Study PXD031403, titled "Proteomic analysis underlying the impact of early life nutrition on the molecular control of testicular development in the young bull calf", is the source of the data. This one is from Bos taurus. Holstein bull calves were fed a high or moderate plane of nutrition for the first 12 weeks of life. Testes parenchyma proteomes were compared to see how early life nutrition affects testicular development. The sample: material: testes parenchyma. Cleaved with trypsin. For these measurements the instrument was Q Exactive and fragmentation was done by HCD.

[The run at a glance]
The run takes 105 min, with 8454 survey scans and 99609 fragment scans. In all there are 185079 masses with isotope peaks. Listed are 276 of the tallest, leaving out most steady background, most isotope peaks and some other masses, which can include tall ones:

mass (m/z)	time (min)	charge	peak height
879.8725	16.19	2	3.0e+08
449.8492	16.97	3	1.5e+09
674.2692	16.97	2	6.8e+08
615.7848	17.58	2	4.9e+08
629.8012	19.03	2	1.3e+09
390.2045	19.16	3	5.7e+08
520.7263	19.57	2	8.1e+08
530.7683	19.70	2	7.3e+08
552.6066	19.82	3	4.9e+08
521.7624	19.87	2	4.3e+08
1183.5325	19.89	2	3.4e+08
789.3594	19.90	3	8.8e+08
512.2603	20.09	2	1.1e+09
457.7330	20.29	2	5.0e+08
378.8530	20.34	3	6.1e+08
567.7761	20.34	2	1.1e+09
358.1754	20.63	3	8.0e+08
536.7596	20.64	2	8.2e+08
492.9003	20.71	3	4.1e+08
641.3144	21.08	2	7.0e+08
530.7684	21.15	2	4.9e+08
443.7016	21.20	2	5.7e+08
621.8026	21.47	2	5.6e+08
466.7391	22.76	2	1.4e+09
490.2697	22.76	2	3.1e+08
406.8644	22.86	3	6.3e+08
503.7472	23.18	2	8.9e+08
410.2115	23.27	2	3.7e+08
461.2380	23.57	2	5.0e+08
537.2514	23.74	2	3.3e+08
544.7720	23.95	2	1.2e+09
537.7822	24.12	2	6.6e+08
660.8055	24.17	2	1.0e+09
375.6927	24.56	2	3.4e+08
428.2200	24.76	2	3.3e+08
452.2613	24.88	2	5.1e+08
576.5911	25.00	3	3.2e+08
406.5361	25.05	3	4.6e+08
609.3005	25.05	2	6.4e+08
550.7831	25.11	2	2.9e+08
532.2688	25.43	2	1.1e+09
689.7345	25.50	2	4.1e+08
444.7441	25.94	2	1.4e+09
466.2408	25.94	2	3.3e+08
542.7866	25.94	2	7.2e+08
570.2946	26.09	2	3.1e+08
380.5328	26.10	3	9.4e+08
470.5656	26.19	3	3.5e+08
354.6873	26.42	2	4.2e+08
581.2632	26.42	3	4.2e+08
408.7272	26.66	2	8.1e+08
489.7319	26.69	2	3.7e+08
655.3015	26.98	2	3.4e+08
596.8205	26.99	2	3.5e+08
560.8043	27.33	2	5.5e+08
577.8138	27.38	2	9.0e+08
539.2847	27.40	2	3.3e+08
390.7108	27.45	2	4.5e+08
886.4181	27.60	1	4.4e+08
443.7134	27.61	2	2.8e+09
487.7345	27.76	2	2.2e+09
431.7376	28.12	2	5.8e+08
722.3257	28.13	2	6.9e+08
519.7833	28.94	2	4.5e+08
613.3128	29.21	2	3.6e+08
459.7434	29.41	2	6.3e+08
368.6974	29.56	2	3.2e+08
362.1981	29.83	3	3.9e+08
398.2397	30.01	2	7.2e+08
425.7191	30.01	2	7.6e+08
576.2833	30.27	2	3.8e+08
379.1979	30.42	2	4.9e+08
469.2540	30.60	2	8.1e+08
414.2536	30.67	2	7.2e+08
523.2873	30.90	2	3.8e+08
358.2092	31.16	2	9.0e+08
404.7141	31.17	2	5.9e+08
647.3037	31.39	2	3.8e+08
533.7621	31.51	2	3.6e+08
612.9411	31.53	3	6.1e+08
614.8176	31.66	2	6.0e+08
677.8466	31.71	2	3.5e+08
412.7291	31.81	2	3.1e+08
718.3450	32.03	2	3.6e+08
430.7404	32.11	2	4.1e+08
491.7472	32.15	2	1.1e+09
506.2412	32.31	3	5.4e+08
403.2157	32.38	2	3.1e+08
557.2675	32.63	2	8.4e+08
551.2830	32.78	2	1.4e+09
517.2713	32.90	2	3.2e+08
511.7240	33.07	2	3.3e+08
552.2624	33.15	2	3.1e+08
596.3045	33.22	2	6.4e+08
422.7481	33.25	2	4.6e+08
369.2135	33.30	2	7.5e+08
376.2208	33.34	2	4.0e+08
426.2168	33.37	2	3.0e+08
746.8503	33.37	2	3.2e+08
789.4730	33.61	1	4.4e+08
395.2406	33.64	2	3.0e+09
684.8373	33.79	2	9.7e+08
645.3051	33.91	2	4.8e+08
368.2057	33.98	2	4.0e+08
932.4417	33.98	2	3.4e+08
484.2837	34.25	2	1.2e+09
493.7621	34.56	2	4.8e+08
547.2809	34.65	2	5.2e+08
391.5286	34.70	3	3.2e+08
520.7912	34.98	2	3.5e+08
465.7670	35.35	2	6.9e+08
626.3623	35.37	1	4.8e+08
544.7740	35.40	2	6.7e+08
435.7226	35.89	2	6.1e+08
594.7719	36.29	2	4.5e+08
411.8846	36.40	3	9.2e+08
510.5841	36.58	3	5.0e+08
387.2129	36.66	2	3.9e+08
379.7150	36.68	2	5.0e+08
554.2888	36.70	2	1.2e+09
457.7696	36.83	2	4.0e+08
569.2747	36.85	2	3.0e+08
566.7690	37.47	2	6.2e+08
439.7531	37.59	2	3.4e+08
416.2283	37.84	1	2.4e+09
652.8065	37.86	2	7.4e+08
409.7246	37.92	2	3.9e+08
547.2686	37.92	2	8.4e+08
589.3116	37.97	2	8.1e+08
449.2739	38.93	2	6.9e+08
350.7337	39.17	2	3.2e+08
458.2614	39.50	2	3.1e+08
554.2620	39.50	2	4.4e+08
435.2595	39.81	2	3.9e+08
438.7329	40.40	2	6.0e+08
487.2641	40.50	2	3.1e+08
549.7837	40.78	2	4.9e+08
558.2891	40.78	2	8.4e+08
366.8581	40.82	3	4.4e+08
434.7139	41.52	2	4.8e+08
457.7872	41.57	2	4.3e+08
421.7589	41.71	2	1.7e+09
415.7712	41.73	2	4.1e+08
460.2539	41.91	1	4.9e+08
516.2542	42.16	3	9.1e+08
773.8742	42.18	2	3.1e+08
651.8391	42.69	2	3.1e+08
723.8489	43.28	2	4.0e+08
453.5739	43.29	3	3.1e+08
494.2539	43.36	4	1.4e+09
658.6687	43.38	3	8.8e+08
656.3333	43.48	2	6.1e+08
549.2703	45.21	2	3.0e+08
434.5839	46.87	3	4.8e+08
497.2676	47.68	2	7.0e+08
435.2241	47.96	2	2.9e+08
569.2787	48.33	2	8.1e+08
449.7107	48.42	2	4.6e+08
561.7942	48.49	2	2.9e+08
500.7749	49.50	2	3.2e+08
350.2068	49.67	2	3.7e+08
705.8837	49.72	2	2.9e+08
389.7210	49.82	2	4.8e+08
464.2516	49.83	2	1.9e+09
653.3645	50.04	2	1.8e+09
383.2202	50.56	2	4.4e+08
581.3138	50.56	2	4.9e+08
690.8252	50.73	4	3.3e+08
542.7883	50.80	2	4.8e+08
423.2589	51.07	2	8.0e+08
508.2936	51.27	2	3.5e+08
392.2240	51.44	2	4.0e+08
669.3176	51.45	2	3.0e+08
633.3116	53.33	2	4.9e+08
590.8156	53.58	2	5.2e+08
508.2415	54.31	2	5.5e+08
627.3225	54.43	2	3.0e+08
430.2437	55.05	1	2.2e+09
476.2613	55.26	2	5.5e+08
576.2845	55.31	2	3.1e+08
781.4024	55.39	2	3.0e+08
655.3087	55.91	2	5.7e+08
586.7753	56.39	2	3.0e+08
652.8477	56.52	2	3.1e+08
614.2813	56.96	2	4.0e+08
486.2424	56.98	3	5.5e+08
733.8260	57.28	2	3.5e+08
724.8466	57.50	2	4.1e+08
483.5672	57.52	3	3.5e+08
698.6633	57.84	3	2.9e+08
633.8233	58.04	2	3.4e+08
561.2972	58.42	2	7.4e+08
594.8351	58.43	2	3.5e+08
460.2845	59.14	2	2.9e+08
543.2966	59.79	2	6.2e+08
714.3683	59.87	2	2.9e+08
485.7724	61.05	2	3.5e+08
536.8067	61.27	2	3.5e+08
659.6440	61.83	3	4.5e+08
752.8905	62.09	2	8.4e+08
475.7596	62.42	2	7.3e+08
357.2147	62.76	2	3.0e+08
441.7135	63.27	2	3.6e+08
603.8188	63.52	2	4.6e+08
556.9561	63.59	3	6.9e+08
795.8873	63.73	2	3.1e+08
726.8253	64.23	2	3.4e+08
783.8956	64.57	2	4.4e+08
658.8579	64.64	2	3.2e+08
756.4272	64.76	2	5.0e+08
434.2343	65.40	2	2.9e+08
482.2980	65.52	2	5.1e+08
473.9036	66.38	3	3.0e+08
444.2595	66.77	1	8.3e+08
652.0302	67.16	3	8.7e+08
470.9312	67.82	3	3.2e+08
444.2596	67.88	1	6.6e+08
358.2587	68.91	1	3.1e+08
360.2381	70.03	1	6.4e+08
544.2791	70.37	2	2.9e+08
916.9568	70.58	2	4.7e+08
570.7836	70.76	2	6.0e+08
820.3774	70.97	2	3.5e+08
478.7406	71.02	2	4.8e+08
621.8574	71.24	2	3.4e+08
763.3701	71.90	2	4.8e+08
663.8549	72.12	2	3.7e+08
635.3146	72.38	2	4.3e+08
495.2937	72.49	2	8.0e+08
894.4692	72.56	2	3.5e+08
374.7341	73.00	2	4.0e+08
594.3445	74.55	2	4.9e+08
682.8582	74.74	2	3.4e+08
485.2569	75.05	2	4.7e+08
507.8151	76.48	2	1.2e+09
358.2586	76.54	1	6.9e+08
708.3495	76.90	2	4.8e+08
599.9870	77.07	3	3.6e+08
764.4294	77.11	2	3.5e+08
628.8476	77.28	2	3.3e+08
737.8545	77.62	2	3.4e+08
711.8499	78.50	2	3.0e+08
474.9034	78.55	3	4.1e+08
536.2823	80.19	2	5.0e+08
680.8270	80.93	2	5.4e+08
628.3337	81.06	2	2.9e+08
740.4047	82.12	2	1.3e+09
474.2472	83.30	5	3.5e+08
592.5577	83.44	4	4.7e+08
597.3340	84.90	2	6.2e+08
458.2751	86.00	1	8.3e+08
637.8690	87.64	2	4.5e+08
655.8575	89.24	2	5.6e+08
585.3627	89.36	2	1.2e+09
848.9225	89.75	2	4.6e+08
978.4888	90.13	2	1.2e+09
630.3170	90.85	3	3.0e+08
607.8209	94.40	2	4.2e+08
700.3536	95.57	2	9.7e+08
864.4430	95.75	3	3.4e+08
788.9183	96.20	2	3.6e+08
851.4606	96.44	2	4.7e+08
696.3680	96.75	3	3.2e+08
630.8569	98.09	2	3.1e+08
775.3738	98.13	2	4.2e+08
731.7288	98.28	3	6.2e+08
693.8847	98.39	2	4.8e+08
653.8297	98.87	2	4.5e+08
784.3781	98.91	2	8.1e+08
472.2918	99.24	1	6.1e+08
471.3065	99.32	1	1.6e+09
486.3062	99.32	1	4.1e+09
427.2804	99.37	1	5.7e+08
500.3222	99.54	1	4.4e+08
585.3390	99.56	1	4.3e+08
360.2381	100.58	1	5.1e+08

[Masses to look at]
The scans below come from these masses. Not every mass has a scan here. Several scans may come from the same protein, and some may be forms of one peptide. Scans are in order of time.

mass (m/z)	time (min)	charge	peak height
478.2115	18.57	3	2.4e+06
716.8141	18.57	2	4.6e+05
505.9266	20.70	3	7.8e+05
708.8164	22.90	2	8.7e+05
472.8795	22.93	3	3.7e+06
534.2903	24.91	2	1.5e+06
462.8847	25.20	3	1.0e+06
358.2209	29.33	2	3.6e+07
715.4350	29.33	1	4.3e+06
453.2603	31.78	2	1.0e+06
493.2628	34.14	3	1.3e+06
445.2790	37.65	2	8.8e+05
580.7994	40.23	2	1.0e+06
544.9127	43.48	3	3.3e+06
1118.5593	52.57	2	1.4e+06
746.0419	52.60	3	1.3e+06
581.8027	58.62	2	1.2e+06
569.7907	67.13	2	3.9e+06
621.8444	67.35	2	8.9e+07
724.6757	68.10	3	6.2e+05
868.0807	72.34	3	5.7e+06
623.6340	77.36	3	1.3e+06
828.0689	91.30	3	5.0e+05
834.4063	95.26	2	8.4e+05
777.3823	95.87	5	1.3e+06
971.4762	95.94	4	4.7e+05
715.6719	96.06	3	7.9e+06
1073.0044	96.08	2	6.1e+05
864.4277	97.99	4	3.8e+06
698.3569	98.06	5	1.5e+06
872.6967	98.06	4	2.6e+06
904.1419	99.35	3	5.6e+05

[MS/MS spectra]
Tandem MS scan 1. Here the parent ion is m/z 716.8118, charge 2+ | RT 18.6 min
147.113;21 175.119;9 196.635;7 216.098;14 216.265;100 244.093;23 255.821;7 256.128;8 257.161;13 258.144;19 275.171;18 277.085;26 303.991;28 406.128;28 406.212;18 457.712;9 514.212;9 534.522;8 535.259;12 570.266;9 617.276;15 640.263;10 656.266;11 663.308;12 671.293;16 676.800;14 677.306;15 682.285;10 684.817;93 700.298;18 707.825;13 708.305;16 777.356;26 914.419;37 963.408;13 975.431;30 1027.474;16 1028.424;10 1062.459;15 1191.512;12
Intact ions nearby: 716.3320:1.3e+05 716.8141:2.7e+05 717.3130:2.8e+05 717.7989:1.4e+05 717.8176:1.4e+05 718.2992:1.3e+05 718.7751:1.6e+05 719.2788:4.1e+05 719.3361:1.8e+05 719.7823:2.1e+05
Fragment matches: {"y1 +K": 147.113, "y2 +Q": 275.171, "y3 +M": 406.212, "y4 +E": 535.259, "y5 +Q": 663.308, "y6 +N": 777.356, "y7 +H": 914.419, "y7^2": 457.712, "b2 +M[Oxidation]E": 277.085, "b3 +E": 406.128, "b5 +LH": 656.266, "b8^2 +NQE": 514.212, "y2-18": 257.161, "y2-17": 258.144, "y9-17^2": 570.266, "prec-64^2": 684.817, "prec-17^2": 708.305}
Candidates:
1. M[Oxidation]EELHNQEMQK [very high]
Source protein: Splicing factor proline and glutamine rich (SFPQ, E1BQ37)

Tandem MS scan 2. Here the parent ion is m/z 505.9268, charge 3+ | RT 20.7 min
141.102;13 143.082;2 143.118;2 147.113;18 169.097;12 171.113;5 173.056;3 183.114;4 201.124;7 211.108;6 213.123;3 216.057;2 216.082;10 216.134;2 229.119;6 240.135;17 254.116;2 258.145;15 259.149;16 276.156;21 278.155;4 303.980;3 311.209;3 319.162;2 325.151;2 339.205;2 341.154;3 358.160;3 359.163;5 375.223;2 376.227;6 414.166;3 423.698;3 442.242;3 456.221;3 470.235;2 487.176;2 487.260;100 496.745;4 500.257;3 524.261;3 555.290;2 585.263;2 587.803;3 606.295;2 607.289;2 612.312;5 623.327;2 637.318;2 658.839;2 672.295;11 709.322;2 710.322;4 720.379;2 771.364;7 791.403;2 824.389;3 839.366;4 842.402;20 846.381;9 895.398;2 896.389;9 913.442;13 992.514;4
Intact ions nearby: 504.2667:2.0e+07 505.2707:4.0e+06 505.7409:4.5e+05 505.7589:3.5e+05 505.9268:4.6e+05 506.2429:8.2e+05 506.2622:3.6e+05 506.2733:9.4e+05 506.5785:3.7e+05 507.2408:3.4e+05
Fragment matches: {"y1 +K": 147.113, "y8": 846.381, "y8^2": 423.698, "y11^2 +LSK": 587.803, "y12^2 +A": 623.327, "y13^2 +A": 658.839, "b3-17": 254.116, "b4-17": 325.151, "b8-18^2": 375.223, "prec-17^3": 500.257}
Candidates:
1. QAAALSKPDGEEATK [high]
Source protein: FYN-binding protein 2 (FYB2, F1MCE3)

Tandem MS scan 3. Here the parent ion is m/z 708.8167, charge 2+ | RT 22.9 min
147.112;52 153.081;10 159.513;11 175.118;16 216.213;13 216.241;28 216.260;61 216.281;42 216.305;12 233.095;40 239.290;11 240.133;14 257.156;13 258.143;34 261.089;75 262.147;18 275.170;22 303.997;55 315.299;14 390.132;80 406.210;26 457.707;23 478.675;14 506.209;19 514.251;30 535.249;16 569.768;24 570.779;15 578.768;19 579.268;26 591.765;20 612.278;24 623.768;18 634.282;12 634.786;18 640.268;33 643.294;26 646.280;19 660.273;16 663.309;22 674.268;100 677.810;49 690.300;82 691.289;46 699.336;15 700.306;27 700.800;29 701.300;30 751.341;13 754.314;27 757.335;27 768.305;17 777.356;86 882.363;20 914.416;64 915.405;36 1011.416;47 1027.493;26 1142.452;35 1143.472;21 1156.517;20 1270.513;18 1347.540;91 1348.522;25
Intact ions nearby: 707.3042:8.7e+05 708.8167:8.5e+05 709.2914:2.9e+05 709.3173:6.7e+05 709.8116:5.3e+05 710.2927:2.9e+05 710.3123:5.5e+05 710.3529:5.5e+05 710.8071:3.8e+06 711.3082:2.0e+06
Against scan 1, the neutral mass is about 15.99 Da lighter. Shared peaks include that scan's y1, y2, y3, y4, y5, y6, y7 and y7^2. Shifted by that mass, divided by the ion's charge: that scan's b2 to 261.089, b3 to 390.132, b5 to 640.268, b8^2 to 506.209.
Fragment matches: {"y1 +K": 147.112, "y2 +Q": 275.170, "y3 +M": 406.210, "y4 +E": 535.249, "y5 +Q": 663.309, "y6 +N": 777.356, "y7 +H": 914.416, "y7^2": 457.707, "y8 +L": 1027.493, "y8^2": 514.251, "y9^2 +E": 578.768, "y10^2 +E": 643.294, "b2 +ME": 261.089, "b3 +E": 390.132, "b5 +LH": 640.268, "b6 +N": 754.314, "b7 +Q": 882.363, "b8 +E": 1011.416, "b8^2": 506.209, "b9 +M": 1142.452, "b10 +Q": 1270.513, "y2-17": 258.143, "y5-17": 646.280, "y9-18^2": 569.768, "y10-18^2": 634.282, "y10-17^2": 634.786, "a2": 233.095, "a5": 612.278, "prec-17^2": 700.306, "y9^2+i": 579.268}
Candidates:
1. MEELHNQEMQK [very high]
Source protein: Splicing factor proline and glutamine rich (SFPQ, E1BQ37)

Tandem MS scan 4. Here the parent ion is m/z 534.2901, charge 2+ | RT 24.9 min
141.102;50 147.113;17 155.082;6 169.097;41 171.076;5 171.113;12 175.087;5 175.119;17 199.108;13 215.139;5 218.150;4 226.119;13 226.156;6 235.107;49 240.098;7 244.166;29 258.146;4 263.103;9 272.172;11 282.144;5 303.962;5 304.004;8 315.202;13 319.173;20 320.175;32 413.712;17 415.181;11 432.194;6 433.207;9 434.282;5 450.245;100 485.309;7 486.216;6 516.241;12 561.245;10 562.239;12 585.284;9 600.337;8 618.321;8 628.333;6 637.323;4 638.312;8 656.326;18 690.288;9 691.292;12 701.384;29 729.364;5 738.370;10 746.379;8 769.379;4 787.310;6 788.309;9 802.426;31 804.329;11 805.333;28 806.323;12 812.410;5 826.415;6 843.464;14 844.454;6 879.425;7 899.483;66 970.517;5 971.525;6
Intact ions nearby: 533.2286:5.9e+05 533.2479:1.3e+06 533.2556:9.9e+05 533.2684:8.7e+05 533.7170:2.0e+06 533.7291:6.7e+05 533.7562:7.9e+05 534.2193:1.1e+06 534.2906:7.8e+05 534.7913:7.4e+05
Fragment matches: {"y1 +K": 147.113, "y2 +P": 244.166, "y3 +A": 315.202, "y5 +AV": 485.309, "y6 +D": 600.337, "y7 +T": 701.384, "y8 +T": 802.426, "y9 +P": 899.483, "y9^2": 450.245, "y10 +A": 970.517, "b2 +PA": 169.097, "y2-18": 226.156, "a2": 141.102, "int. AV": 171.113, "int. PT": 199.108, "int. PTTD": 415.181, "int. PTTDAV": 585.284, "y10+i": 971.525}
Candidates:
1. PAPTTDAVAPK [very high]
Source protein: Ribosomal L1 domain-containing protein 1 (RSL1D1, A4FV97)

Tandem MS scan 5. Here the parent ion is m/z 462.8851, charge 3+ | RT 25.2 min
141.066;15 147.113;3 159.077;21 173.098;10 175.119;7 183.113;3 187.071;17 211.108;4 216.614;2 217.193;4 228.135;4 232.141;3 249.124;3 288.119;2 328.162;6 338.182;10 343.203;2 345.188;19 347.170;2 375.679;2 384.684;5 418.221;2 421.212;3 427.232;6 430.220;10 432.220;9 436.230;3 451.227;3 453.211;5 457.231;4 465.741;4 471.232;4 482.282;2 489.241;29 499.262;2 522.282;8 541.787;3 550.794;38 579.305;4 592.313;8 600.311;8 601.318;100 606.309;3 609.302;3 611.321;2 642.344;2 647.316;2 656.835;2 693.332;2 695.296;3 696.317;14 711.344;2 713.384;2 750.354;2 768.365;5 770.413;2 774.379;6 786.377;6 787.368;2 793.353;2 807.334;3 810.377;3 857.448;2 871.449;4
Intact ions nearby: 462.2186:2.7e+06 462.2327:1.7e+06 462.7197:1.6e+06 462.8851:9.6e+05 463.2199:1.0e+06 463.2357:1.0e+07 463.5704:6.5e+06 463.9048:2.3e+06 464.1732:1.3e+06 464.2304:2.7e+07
Fragment matches: {"y1 +R": 175.119, "y4 +AVH": 482.282, "y5 +E": 611.321, "y6 +Y": 774.379, "y7 +P": 871.449, "y7^2": 436.230}
Candidates:
1. GNENTPYEAVHR [high]
Source protein: 3 beta-hydroxysteroid dehydrogenase type 7 (HSD3B7, Q3MHF2)

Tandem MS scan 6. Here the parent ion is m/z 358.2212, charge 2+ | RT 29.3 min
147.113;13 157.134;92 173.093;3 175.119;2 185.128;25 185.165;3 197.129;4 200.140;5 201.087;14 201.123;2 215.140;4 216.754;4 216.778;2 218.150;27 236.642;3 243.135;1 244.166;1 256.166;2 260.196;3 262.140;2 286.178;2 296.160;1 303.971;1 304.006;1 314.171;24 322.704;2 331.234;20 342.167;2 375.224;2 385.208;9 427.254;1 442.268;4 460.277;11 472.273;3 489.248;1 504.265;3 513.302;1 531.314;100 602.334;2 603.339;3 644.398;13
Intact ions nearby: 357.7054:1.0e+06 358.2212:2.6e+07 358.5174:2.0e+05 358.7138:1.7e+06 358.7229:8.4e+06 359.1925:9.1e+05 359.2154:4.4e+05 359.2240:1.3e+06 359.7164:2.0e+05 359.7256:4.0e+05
Fragment matches: {"y1 +K": 147.113, "y2 +A": 218.150, "y3 +I": 331.234, "y4 +E": 460.277, "y5 +A": 531.314, "y6 +L": 644.398, "y6^2": 322.704, "b2 +AL": 185.128, "b3 +A": 256.166, "b4 +E": 385.208, "y2-18": 200.140, "y2-17": 201.123, "y4-18": 442.268, "y5-18": 513.302, "a2": 157.134, "int. AE-28": 173.093, "int. AE": 201.087, "int. EI-28": 215.140, "int. EI": 243.135, "int. LAE-18": 296.160, "int. LAE": 314.171, "int. LAEI": 427.254}
Candidates:
1. ALAEIAK [high]
Source protein: Splicing factor proline and glutamine rich (SFPQ, E1BQ37)

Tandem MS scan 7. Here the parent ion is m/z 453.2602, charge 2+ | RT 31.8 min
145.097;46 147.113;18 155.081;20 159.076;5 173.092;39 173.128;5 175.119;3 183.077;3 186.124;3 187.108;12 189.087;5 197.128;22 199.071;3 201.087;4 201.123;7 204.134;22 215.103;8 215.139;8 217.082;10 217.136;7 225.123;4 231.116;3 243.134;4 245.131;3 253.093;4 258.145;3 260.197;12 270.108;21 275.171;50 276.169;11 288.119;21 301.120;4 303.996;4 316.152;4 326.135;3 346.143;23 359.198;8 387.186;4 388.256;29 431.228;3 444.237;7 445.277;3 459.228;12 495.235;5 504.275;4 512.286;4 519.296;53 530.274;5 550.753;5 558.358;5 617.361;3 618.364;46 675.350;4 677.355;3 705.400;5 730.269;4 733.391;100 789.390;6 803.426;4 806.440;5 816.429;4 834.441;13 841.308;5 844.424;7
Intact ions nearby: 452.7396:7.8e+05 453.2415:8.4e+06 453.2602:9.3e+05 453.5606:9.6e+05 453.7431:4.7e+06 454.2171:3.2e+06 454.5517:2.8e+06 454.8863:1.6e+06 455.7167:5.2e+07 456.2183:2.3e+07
Fragment matches: {"y1 +K": 147.113, "y2 +Q": 275.171, "y3 +I": 388.256, "y4 +G": 445.277, "y5 +L": 558.358, "y6 +M[Oxidation]": 705.400, "y7 +T": 806.440, "b2 +VT": 201.123, "y2-17": 258.145, "a2": 173.128}
Candidates:
1. VTM[Oxidation]LGIQK [very high]
Source protein: Tissue alpha-L-fucosidase (FUCA1, Q2KIM0)
Further peaks fit a co-eluting peptide: ATDVMIAGK, 2+, precursor 453.24. Ions: b2 173.092, y2 204.134, b3 288.119, b4 387.186, y5 519.296, y6 618.364, y7 733.391, y8 834.441

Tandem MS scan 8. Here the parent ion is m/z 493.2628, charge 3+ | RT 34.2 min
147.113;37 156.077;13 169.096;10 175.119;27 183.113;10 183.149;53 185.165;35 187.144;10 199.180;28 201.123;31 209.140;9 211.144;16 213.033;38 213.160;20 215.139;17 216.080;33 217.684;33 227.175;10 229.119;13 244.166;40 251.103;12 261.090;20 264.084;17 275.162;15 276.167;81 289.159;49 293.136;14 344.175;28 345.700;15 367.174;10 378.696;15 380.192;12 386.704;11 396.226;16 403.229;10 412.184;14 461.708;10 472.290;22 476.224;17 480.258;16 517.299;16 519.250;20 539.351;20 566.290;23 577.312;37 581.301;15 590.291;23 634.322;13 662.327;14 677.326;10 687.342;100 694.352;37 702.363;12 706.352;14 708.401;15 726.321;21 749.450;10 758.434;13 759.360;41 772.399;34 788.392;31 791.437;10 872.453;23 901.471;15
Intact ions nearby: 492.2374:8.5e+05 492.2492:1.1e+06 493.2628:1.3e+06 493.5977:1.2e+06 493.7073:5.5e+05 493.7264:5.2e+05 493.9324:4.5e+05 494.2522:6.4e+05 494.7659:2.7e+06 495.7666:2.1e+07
Fragment matches: {"y1 +R": 175.119, "y2 +T": 276.167, "y5 +AGD": 519.250, "y6 +A": 590.291, "y7 +P": 687.342, "y7^2": 344.175, "y8 +T": 788.392, "y9 +L": 901.471, "y13^2": 634.322, "b2 +PL": 211.144, "b6": 577.312, "b6^2": 289.159, "b7^2 +L": 345.700, "b8 +T": 791.437, "b8^2": 396.226, "a2": 183.149, "int. ASAH": 367.174, "int. PAAGD": 412.184}
Candidates:
1. PLASAHLTPAAGDTR [very high]
Source protein: Golgi brefeldin A resistant guanine nucleotide exchange factor 1 (GBF1, A0ABI0NXB0)

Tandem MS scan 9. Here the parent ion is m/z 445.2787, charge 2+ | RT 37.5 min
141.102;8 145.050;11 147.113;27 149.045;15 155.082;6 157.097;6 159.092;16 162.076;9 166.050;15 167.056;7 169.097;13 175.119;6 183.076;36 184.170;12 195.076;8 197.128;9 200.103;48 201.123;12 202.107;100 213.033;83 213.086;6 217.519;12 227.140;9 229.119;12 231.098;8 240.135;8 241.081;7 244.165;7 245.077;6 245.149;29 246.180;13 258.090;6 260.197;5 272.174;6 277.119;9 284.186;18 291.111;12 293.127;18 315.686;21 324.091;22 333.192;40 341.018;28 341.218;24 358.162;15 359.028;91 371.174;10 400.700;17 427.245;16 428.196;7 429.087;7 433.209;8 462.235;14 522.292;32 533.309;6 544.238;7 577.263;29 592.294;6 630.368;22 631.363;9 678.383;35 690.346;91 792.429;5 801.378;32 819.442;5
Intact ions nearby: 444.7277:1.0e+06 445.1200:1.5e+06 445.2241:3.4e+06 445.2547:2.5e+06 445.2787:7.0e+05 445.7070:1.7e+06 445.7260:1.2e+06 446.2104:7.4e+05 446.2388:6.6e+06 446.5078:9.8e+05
Fragment matches: {"y1 +K": 147.113, "y2 +P": 244.165, "y3 +P": 341.218, "b2 +PA": 169.097, "b3 +A": 240.135, "y2-17": 227.140, "a2": 141.102}
Candidates:
1. PAAPLVPPK [low]
Source protein: CD2-associated protein (CD2AP, A0A3Q1N369), if the peptide is right

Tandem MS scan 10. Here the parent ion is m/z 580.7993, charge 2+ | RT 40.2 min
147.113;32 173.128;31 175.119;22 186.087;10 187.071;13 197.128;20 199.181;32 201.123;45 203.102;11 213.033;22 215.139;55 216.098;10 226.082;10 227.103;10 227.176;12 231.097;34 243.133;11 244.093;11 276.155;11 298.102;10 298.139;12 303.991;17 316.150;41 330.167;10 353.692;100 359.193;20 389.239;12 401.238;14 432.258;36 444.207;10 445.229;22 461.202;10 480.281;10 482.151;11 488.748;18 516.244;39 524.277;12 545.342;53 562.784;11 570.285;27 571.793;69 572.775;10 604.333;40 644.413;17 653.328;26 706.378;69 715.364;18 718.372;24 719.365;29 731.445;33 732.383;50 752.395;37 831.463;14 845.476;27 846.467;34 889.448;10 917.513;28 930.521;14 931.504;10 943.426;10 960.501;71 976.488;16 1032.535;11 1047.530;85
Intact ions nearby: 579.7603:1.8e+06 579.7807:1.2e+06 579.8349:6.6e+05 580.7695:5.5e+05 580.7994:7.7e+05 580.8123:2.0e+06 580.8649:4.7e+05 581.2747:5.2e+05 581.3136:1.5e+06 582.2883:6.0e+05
Fragment matches: {"y1 +R": 175.119, "y4 +TVG": 432.258, "y5 +I": 545.342, "y6 +V": 644.413, "y7 +S": 731.445, "y8 +D": 846.467, "y9 +A": 917.513, "y10 +D": 1032.535, "b2 +QD": 244.093, "b2-18": 226.082, "b3-17": 298.102, "a2": 216.098, "prec-18^2": 571.793, "int. SVIT": 401.238}
Candidates:
1. QDADSVITVGR [very high]
Source protein: Golgi resident protein GCP60 (ACBD3, F1MRE5)

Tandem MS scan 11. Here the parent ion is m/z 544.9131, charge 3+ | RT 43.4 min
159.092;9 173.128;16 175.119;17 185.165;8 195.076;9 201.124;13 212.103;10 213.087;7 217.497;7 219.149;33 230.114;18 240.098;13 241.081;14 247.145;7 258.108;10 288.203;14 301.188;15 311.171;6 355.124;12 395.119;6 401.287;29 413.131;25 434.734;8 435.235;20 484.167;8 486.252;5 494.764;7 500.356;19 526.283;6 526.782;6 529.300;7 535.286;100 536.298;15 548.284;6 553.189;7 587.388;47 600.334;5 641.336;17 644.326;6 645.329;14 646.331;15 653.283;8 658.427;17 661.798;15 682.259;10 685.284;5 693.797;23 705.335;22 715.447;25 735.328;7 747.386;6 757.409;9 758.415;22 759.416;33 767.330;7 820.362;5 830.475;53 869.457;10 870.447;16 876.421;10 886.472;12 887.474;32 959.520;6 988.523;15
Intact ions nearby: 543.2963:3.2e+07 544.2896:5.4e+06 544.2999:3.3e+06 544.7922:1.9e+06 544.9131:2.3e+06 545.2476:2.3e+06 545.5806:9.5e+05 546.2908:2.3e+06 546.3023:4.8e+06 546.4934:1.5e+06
Fragment matches: {"y1 +R": 175.119, "y6": 705.335, "y7 +D": 820.362, "y11^2": 693.797, "y12^2 +F": 767.330, "b2 +VF": 247.145, "y6-64": 641.336, "y11-64^2": 661.798, "y11-17^2": 685.284, "y12-64^2": 735.328, "a2": 219.149, "imm(W)": 159.092}
Candidates:
1. VFWENHDPTQGM[Oxidation]R [high]
Source protein: Mitochondrial peptide methionine sulfoxide reductase (MSRA, P54149)

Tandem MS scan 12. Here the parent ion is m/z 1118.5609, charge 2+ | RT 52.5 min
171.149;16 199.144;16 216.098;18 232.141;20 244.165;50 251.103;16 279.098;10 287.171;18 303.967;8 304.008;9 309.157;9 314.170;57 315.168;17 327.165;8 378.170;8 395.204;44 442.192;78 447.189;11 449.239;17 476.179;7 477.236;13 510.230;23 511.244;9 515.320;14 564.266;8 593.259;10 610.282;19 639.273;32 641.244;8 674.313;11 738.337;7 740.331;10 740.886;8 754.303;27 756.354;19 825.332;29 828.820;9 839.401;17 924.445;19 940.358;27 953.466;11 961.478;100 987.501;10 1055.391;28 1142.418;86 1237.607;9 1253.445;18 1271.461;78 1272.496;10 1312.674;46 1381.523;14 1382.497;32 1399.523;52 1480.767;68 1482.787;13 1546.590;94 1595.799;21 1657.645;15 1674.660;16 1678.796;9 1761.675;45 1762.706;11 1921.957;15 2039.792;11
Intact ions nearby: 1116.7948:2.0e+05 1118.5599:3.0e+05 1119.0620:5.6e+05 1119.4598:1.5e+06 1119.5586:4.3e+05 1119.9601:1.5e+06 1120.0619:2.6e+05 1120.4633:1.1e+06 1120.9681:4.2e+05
Fragment matches: {"y2 +PK": 244.165, "y5 +SAL": 515.320, "y13": 1312.674, "y15 +PA": 1480.767, "y15^2": 740.886, "y16 +D": 1595.799, "y19 +PTQ": 1921.957, "y19^2": 961.478, "b3 +TGG": 216.098, "b4 +V": 315.168, "b8": 756.354, "b10 +PA": 924.445, "b8-18": 738.337, "a4": 287.171, "int. PTQ-18": 309.157, "int. PTQ": 327.165, "int. PTQD": 442.192, "int. PTQDPA": 610.282}
Candidates:
1. TGGVPTQDPAPQEETGGVSALPK [high]
Source protein: Ribosomal L1 domain-containing protein 1 (RSL1D1, A4FV97)
Further peaks fit a co-eluting peptide: VVDYSQFQESDDADEDYGR, 2+, precursor 1119.46. Ions: b2 199.144, y2 232.141, b3 314.170, y3 395.204, b4 477.236, y4 510.230, b5 564.266, y5 639.273, y6 754.303, b7 839.401, y9 1055.391, y10 1142.418, y11 1271.461, y12 1399.523, y13 1546.590, y14 1674.660

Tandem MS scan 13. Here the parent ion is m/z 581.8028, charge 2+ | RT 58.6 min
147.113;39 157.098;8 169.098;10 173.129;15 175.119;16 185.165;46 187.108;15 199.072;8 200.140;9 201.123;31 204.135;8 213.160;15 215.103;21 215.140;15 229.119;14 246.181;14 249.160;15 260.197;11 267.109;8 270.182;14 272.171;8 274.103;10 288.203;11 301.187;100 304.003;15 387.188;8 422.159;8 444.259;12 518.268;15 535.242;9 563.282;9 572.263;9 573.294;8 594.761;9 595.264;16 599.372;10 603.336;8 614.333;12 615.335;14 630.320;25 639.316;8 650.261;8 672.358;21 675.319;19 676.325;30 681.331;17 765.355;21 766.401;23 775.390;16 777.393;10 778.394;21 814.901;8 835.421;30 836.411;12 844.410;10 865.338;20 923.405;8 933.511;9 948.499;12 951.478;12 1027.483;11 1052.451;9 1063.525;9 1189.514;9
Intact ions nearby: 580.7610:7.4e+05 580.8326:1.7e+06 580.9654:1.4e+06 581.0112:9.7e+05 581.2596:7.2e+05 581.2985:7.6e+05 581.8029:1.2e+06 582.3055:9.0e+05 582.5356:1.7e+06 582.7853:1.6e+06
Fragment matches: {"y1 +K": 147.113, "y2 +G": 204.135, "y3 +P": 301.187, "y6 +EEI": 672.358, "y7 +Y": 835.421, "y8 +I": 948.499, "y9 +D": 1063.525, "b2 +VD": 215.103, "b7-18": 844.410, "a2": 187.108, "prec-17^2": 573.294, "int. YEE": 422.159, "int. IYEE": 535.242}
Candidates:
1. VDIYEEIPGK [very high]
Source protein: FYN-binding protein 2 (FYB2, F1MCE3)

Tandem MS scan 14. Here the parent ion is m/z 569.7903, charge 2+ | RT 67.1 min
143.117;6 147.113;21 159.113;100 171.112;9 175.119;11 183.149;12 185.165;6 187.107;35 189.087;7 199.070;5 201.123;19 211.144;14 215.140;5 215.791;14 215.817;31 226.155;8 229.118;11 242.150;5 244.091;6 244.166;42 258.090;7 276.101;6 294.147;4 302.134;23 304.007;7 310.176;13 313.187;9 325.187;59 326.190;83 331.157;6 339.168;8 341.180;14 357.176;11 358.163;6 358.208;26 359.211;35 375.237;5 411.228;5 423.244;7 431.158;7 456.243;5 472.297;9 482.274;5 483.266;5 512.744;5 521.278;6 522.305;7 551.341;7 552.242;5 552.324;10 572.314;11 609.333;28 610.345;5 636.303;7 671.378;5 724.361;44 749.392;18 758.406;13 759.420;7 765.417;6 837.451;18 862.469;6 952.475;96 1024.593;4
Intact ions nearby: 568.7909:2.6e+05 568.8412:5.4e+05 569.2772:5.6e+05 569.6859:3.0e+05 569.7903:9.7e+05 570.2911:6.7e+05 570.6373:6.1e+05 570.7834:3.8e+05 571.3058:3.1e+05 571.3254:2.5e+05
Fragment matches: {"y1 +R": 175.119, "y3 +TV": 375.237, "y4 +F": 522.305, "y5 +S": 609.333, "y6 +D": 724.361, "y7 +L": 837.451, "y8 +D": 952.475, "b2 +SV": 187.107, "b3 +D": 302.134, "y3-17": 358.208, "a2": 159.113}
Candidates:
1. SVDLDSFTVR [very high]
Source protein: CD2-associated protein (CD2AP, A0A3Q1N369)

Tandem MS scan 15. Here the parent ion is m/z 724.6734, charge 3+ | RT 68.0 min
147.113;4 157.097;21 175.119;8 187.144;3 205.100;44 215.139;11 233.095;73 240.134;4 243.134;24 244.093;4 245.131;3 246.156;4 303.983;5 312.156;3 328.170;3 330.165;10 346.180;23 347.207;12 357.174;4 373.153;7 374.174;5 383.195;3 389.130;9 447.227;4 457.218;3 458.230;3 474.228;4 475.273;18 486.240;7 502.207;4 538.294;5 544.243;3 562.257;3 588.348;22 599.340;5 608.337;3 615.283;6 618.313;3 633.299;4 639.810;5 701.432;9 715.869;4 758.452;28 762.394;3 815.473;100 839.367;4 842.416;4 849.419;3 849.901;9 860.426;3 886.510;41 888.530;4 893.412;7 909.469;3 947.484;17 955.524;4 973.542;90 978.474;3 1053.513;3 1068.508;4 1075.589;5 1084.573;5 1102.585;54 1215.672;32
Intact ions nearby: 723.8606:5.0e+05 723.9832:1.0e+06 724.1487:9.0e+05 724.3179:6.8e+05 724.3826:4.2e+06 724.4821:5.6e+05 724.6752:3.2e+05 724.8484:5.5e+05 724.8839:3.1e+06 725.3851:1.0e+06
Fragment matches: {"y1 +R": 175.119, "y5": 618.313, "y9": 1068.508, "y15^2": 849.901, "y16^2 +S": 893.412, "b5": 474.228, "b3-18": 240.134}
Candidates:
1. GSLESPATDVFGYTEEGEKR [high]
Source protein: 26S proteasome non-ATPase regulatory subunit 12 (PSMD12, Q2KJ25)
Further peaks fit a co-eluting peptide: TMLESAGGLIQTAR, 2+, precursor 724.38. Ions: b2 233.095, y2 246.156, b3 346.180, b5 562.257, y5 588.348, y6 701.432, y7 758.452, y8 815.473, y9 886.510, y10 973.542, y11 1102.585, y12 1215.672

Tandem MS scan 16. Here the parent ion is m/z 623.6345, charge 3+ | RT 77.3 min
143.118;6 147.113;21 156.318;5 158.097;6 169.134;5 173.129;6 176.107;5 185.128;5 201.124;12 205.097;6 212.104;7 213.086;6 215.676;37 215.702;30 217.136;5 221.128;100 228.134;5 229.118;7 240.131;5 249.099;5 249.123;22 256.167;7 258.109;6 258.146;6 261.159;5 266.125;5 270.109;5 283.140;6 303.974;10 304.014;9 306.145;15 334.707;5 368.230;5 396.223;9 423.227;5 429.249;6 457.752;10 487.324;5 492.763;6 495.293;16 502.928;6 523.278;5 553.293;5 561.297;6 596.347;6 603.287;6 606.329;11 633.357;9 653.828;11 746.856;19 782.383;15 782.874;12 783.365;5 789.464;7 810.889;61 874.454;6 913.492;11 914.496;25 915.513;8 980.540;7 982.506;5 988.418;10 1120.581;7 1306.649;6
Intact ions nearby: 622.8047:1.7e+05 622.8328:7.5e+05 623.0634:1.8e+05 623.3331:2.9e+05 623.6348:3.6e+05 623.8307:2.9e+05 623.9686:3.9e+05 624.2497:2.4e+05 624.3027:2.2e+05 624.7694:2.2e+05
Fragment matches: none
Candidates: unknown

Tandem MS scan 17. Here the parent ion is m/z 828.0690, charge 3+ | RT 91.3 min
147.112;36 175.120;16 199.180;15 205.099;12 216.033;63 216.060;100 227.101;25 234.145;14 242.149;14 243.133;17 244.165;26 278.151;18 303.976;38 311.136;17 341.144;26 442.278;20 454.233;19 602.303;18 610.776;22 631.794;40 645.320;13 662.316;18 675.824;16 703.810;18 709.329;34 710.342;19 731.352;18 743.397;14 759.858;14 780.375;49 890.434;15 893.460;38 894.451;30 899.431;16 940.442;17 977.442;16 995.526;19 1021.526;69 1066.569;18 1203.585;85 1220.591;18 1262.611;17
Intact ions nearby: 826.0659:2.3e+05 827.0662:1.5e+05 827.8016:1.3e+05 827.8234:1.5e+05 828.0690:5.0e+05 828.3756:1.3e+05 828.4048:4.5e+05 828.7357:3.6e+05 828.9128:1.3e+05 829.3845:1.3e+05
Fragment matches: {"y1 +K": 147.112, "y2 +M": 278.151, "y6": 709.329, "y7 +A": 780.375, "y8 +L": 893.460, "y10 +GA": 1021.526, "y12 +AQ": 1220.591, "b8": 899.431, "b11^2 +SFE": 631.794, "b13^2 +AQ": 731.352, "b14^2 +G": 759.858, "y12-17": 1203.585, "y12-17^2": 602.303, "int. FG": 205.099, "int. PE": 227.101, "int. GAL": 242.149}
Candidates:
1. LPEFGHFASFEAQGALANM[Oxidation]AVMK [high]
Source protein: Major histocompatibility complex, class II, DR alpha (BOLA-DRA, F6QPB9)

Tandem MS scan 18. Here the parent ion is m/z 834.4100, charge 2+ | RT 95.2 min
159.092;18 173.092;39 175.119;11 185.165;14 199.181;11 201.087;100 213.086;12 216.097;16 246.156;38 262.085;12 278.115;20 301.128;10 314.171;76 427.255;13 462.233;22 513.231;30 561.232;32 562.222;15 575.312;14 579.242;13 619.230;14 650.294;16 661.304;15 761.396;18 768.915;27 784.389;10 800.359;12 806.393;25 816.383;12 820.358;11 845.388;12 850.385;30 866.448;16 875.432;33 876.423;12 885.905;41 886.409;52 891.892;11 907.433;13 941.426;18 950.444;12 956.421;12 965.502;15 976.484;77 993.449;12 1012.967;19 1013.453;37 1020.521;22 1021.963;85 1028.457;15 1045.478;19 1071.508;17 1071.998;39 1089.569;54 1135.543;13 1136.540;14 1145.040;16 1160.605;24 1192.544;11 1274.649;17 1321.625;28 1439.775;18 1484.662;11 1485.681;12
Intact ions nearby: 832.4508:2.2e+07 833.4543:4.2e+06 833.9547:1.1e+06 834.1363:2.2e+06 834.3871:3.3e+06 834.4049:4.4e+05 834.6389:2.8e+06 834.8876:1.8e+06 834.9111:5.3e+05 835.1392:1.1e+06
Fragment matches: {"y1 +R": 175.119, "y2 +A": 246.156, "y4 +TD": 462.233, "y5 +L": 575.312, "y6 +W": 761.396, "y7 +N": 875.432, "y8 +T": 976.484, "y9 +L": 1089.569, "y10 +A": 1160.605, "y11 +N": 1274.649, "b5": 579.242, "b2-18": 213.086, "b5-18": 561.232, "imm(W)": 159.092}
Candidates:
1. ETYNALTNWLTDAR [high]
Source protein: Ras-related protein Rab-4A (RAB4A, Q2TBH7)

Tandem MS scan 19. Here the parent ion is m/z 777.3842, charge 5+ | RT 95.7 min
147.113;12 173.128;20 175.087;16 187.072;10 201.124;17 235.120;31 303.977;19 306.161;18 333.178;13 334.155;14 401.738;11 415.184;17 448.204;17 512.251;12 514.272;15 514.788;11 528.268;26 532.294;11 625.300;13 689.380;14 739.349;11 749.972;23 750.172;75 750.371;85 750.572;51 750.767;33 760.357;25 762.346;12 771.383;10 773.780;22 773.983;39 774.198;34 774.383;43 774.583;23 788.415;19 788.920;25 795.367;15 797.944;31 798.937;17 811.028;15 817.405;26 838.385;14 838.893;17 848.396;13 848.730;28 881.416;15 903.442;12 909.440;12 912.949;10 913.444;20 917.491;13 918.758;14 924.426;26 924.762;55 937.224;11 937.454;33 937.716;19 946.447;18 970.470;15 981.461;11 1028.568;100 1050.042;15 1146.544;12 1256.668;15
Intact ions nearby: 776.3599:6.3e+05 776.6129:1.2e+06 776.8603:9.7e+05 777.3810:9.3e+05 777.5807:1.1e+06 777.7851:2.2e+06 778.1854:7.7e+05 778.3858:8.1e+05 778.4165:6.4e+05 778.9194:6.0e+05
Fragment matches: {"y1 +K": 147.113, "y3 +GE": 333.178, "y4 +N[Deamidated]": 448.204, "y6 +LK": 689.380, "y7^2 +L": 401.738, "y8 +D": 917.491, "y14^2": 797.944, "y14^3": 532.294, "y18^2": 1050.042, "y32^5": 749.972, "b2 +HP": 235.120, "prec-18^5": 773.780, "prec-17^5": 773.983, "y32^5+i": 750.172, "y32^5+2i": 750.371, "y32^5+3i": 750.572}
Candidates:
1. HPPEDGKPNYLNC[Carbamidomethyl]YVYGFHPPQIEIDLLKN[Deamidated]GEK [high]
Source protein: Beta-2-microglobulin (B2M, P01888)

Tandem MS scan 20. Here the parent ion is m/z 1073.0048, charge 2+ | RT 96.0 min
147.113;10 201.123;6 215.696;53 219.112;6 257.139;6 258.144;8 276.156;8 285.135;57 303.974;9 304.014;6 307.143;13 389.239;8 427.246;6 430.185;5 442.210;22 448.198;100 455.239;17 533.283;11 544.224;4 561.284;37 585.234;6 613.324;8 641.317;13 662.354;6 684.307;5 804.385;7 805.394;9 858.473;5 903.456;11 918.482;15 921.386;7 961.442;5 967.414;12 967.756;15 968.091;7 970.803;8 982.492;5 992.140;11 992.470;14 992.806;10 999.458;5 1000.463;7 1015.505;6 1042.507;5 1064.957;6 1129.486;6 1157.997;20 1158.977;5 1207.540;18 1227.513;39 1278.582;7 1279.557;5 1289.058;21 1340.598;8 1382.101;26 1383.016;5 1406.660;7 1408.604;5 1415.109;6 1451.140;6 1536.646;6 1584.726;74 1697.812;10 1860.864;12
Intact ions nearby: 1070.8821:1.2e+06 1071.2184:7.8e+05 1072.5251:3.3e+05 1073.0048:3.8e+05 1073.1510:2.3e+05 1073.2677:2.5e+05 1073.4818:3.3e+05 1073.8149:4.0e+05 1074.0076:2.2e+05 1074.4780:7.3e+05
Fragment matches: {"y1 +K": 147.113, "y2 +C[Carbamidomethyl]": 307.143, "y4 +YD": 585.234, "y5 +V": 684.307, "y10": 1227.513, "y11 +L": 1340.598, "y13 +PF": 1584.726, "y14 +L": 1697.812, "y15 +Y": 1860.864, "y16^2 +H": 999.458, "b2 +FH": 285.135, "b3 +Y": 448.198, "b4 +L": 561.284, "b6 +PF": 805.394, "b7 +L": 918.482, "b3-18": 430.185, "a2": 257.139, "int. PTTED": 544.224}
Candidates:
1. FHYLPFLPTTEDVYDC[Carbamidomethyl]K [very high]
Source protein: Major histocompatibility complex, class II, DR alpha (BOLA-DRA, F6QPB9)

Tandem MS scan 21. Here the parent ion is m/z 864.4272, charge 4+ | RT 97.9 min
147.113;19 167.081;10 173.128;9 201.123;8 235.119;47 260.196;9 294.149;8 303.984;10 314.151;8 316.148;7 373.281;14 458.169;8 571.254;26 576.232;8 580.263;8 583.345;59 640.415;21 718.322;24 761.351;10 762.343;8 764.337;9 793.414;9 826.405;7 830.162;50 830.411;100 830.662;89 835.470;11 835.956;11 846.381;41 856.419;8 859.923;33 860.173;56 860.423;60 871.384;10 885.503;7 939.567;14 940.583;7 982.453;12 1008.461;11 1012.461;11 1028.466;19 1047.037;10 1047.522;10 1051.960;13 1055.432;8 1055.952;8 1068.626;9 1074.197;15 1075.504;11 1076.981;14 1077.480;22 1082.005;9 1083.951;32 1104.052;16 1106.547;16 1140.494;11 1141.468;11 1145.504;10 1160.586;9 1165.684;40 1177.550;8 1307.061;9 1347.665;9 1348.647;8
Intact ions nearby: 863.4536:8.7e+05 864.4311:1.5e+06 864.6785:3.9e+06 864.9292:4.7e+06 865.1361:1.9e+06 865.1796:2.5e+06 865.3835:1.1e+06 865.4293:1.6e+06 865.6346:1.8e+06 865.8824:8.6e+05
Fragment matches: {"y1 +K": 147.113, "y2 +L": 260.196, "y3 +L": 373.281, "y9": 1068.626, "y10 +P": 1165.684, "y10^2": 583.345, "y18^2": 1104.052, "y19^2 +L": 1160.586, "y22^2 +PNY": 1347.665, "y27^3": 1074.197, "y28^3 +P": 1106.547, "y28^4": 830.162, "b2 +HP": 235.119, "b5 +PED": 576.232, "b7 +GK": 761.351, "b13^2": 762.343, "b18^2": 1076.981, "b18^3": 718.322, "b19^2 +H": 1145.504, "b22^3 +PPQ": 871.384, "prec-18^4": 859.923, "prec-17^4": 860.173, "y28^4+i": 830.411, "y28^4+2i": 830.662, "prec-17^4+i": 860.423, "b18^2+i": 1077.480}
Candidates:
1. HPPEDGKPNYLN[Deamidated]C[Carbamidomethyl]YVYGFHPPQIEIDLLK [high]
Source protein: Beta-2-microglobulin (B2M, P01888)

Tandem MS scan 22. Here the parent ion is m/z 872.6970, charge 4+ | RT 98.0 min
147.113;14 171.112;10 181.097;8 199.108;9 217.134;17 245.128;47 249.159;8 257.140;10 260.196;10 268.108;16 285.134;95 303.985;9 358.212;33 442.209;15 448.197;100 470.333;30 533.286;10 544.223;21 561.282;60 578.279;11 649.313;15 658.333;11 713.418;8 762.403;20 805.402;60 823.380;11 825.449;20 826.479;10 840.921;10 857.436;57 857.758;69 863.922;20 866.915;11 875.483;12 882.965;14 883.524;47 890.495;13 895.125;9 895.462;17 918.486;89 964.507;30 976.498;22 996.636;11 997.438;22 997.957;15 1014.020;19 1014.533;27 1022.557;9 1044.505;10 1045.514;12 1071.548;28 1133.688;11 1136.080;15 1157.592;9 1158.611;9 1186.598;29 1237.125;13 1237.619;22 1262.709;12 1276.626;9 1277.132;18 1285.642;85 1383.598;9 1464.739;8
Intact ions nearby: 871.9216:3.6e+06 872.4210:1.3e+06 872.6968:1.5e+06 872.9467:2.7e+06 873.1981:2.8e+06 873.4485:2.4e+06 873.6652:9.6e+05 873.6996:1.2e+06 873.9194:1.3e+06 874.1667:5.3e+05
Against scan 20, the neutral mass is about 1342.76 Da heavier. Shared peaks include that scan's b2, b3, b4, b6, b7 and y1.
Fragment matches: {"y1 +K": 147.113, "y2 +L": 260.196, "y4 +PL": 470.333, "y6 +NE": 713.418, "y8 +GL": 883.524, "y11 +EHL": 1262.709, "y14^2 +C[Carbamidomethyl]KV": 825.449, "y15^2 +D": 882.965, "y16^2 +Y": 964.507, "y18^2 +DV": 1071.548, "y20^2 +TE": 1186.598, "y21^2 +T": 1237.125, "y22^2 +P": 1285.642, "y22^3": 857.436, "y23^3 +L": 895.125, "y25^3 +PF": 976.498, "b2 +FH": 285.134, "b3 +Y": 448.197, "b4 +L": 561.282, "b5 +P": 658.333, "b6 +F": 805.402, "b7 +L": 918.486, "y22-18^2": 1276.626, "y22-17^2": 1277.132, "a2": 257.140, "a4": 533.286, "a7": 890.495, "int. LG": 171.112, "int. PT-18": 181.097, "int. PT": 199.108, "int. PF-28": 217.134, "int. PF": 245.128, "int. LPF": 358.212, "int. PTTED": 544.223, "y23^3+i": 895.462, "y21^2+i": 1237.619}
Candidates:
1. FHYLPFLPTTEDVYDC[Carbamidomethyl]KVEHLGLNEPLLK [very high]
Source protein: Major histocompatibility complex, class II, DR alpha (BOLA-DRA, F6QPB9)

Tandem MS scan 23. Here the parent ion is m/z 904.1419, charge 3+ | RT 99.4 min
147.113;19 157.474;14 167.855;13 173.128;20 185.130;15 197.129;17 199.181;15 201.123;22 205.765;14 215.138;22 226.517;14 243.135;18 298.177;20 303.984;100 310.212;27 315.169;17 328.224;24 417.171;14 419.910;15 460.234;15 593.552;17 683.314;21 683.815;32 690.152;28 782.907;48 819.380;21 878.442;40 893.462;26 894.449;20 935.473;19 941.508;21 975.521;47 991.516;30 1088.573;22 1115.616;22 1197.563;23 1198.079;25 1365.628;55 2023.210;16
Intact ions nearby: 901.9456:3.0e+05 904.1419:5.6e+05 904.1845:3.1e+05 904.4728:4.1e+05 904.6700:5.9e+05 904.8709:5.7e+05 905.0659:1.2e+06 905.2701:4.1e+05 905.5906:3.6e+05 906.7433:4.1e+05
Fragment matches: none
Candidates: no peptide assigned

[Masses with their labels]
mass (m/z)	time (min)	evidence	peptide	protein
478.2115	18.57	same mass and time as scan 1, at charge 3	M[Oxidation]EELHNQEMQK	SFPQ
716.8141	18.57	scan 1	M[Oxidation]EELHNQEMQK	SFPQ
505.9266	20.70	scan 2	QAAALSKPDGEEATK	FYB2
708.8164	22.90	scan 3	MEELHNQEMQK	SFPQ
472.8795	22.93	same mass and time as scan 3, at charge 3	MEELHNQEMQK	SFPQ
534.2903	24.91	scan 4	PAPTTDAVAPK	RSL1D1
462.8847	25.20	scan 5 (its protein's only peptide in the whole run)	GNENTPYEAVHR	HSD3B7 (rests on one peptide)
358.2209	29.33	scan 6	ALAEIAK	SFPQ
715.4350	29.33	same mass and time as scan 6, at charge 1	ALAEIAK	SFPQ
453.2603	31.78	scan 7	VTM[Oxidation]LGIQK	FUCA1
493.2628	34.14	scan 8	PLASAHLTPAAGDTR	GBF1
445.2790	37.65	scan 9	PAAPLVPPK (only a guess)	CD2AP, if the peptide is right
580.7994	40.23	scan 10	QDADSVITVGR	ACBD3
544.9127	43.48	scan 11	VFWENHDPTQGM[Oxidation]R	MSRA
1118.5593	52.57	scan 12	TGGVPTQDPAPQEETGGVSALPK	RSL1D1
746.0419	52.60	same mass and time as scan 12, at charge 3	TGGVPTQDPAPQEETGGVSALPK	RSL1D1
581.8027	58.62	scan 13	VDIYEEIPGK	FYB2
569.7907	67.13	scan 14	SVDLDSFTVR	CD2AP
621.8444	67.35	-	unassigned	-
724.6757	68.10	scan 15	GSLESPATDVFGYTEEGEKR	PSMD12
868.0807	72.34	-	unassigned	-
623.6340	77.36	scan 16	unassigned	-
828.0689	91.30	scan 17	LPEFGHFASFEAQGALANM[Oxidation]AVMK	BOLA-DRA
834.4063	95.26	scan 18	ETYNALTNWLTDAR	RAB4A
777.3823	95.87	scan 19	HPPEDGKPNYLNC[Carbamidomethyl]YVYGFHPPQIEIDLLKN[Deamidated]GEK	B2M
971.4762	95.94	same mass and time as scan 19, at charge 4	HPPEDGKPNYLNC[Carbamidomethyl]YVYGFHPPQIEIDLLKN[Deamidated]GEK	B2M
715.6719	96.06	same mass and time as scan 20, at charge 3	FHYLPFLPTTEDVYDC[Carbamidomethyl]K	BOLA-DRA
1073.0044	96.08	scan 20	FHYLPFLPTTEDVYDC[Carbamidomethyl]K	BOLA-DRA
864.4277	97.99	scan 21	HPPEDGKPNYLN[Deamidated]C[Carbamidomethyl]YVYGFHPPQIEIDLLK	B2M
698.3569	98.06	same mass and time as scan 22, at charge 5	FHYLPFLPTTEDVYDC[Carbamidomethyl]KVEHLGLNEPLLK	BOLA-DRA
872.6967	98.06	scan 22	FHYLPFLPTTEDVYDC[Carbamidomethyl]KVEHLGLNEPLLK	BOLA-DRA
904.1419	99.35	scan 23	unassigned	-

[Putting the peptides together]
- Scans 1, 3 and 6: 2 peptides of Splicing factor proline and glutamine rich (SFPQ, E1BQ37). These scans cover residues 364-370 and 570-580 of its 728 residues.
- Scans 2 and 13: 2 peptides of FYN-binding protein 2 (FYB2, F1MCE3). These scans cover residues 369-383 and 481-490 of its 756 residues.
- Scans 4 and 12: 2 peptides of Ribosomal L1 domain-containing protein 1 (RSL1D1, A4FV97). These scans cover residues 316-349 of its 482 residues.
- Scans 17, 20 and 22: 3 peptides of Major histocompatibility complex, class II, DR alpha (BOLA-DRA, F6QPB9). These scans cover residues 87-109 and 190-218 of its 271 residues.
- Scans 19 and 21: 2 peptides of Beta-2-microglobulin (B2M, P01888). These scans cover residues 33-65 of its 118 residues.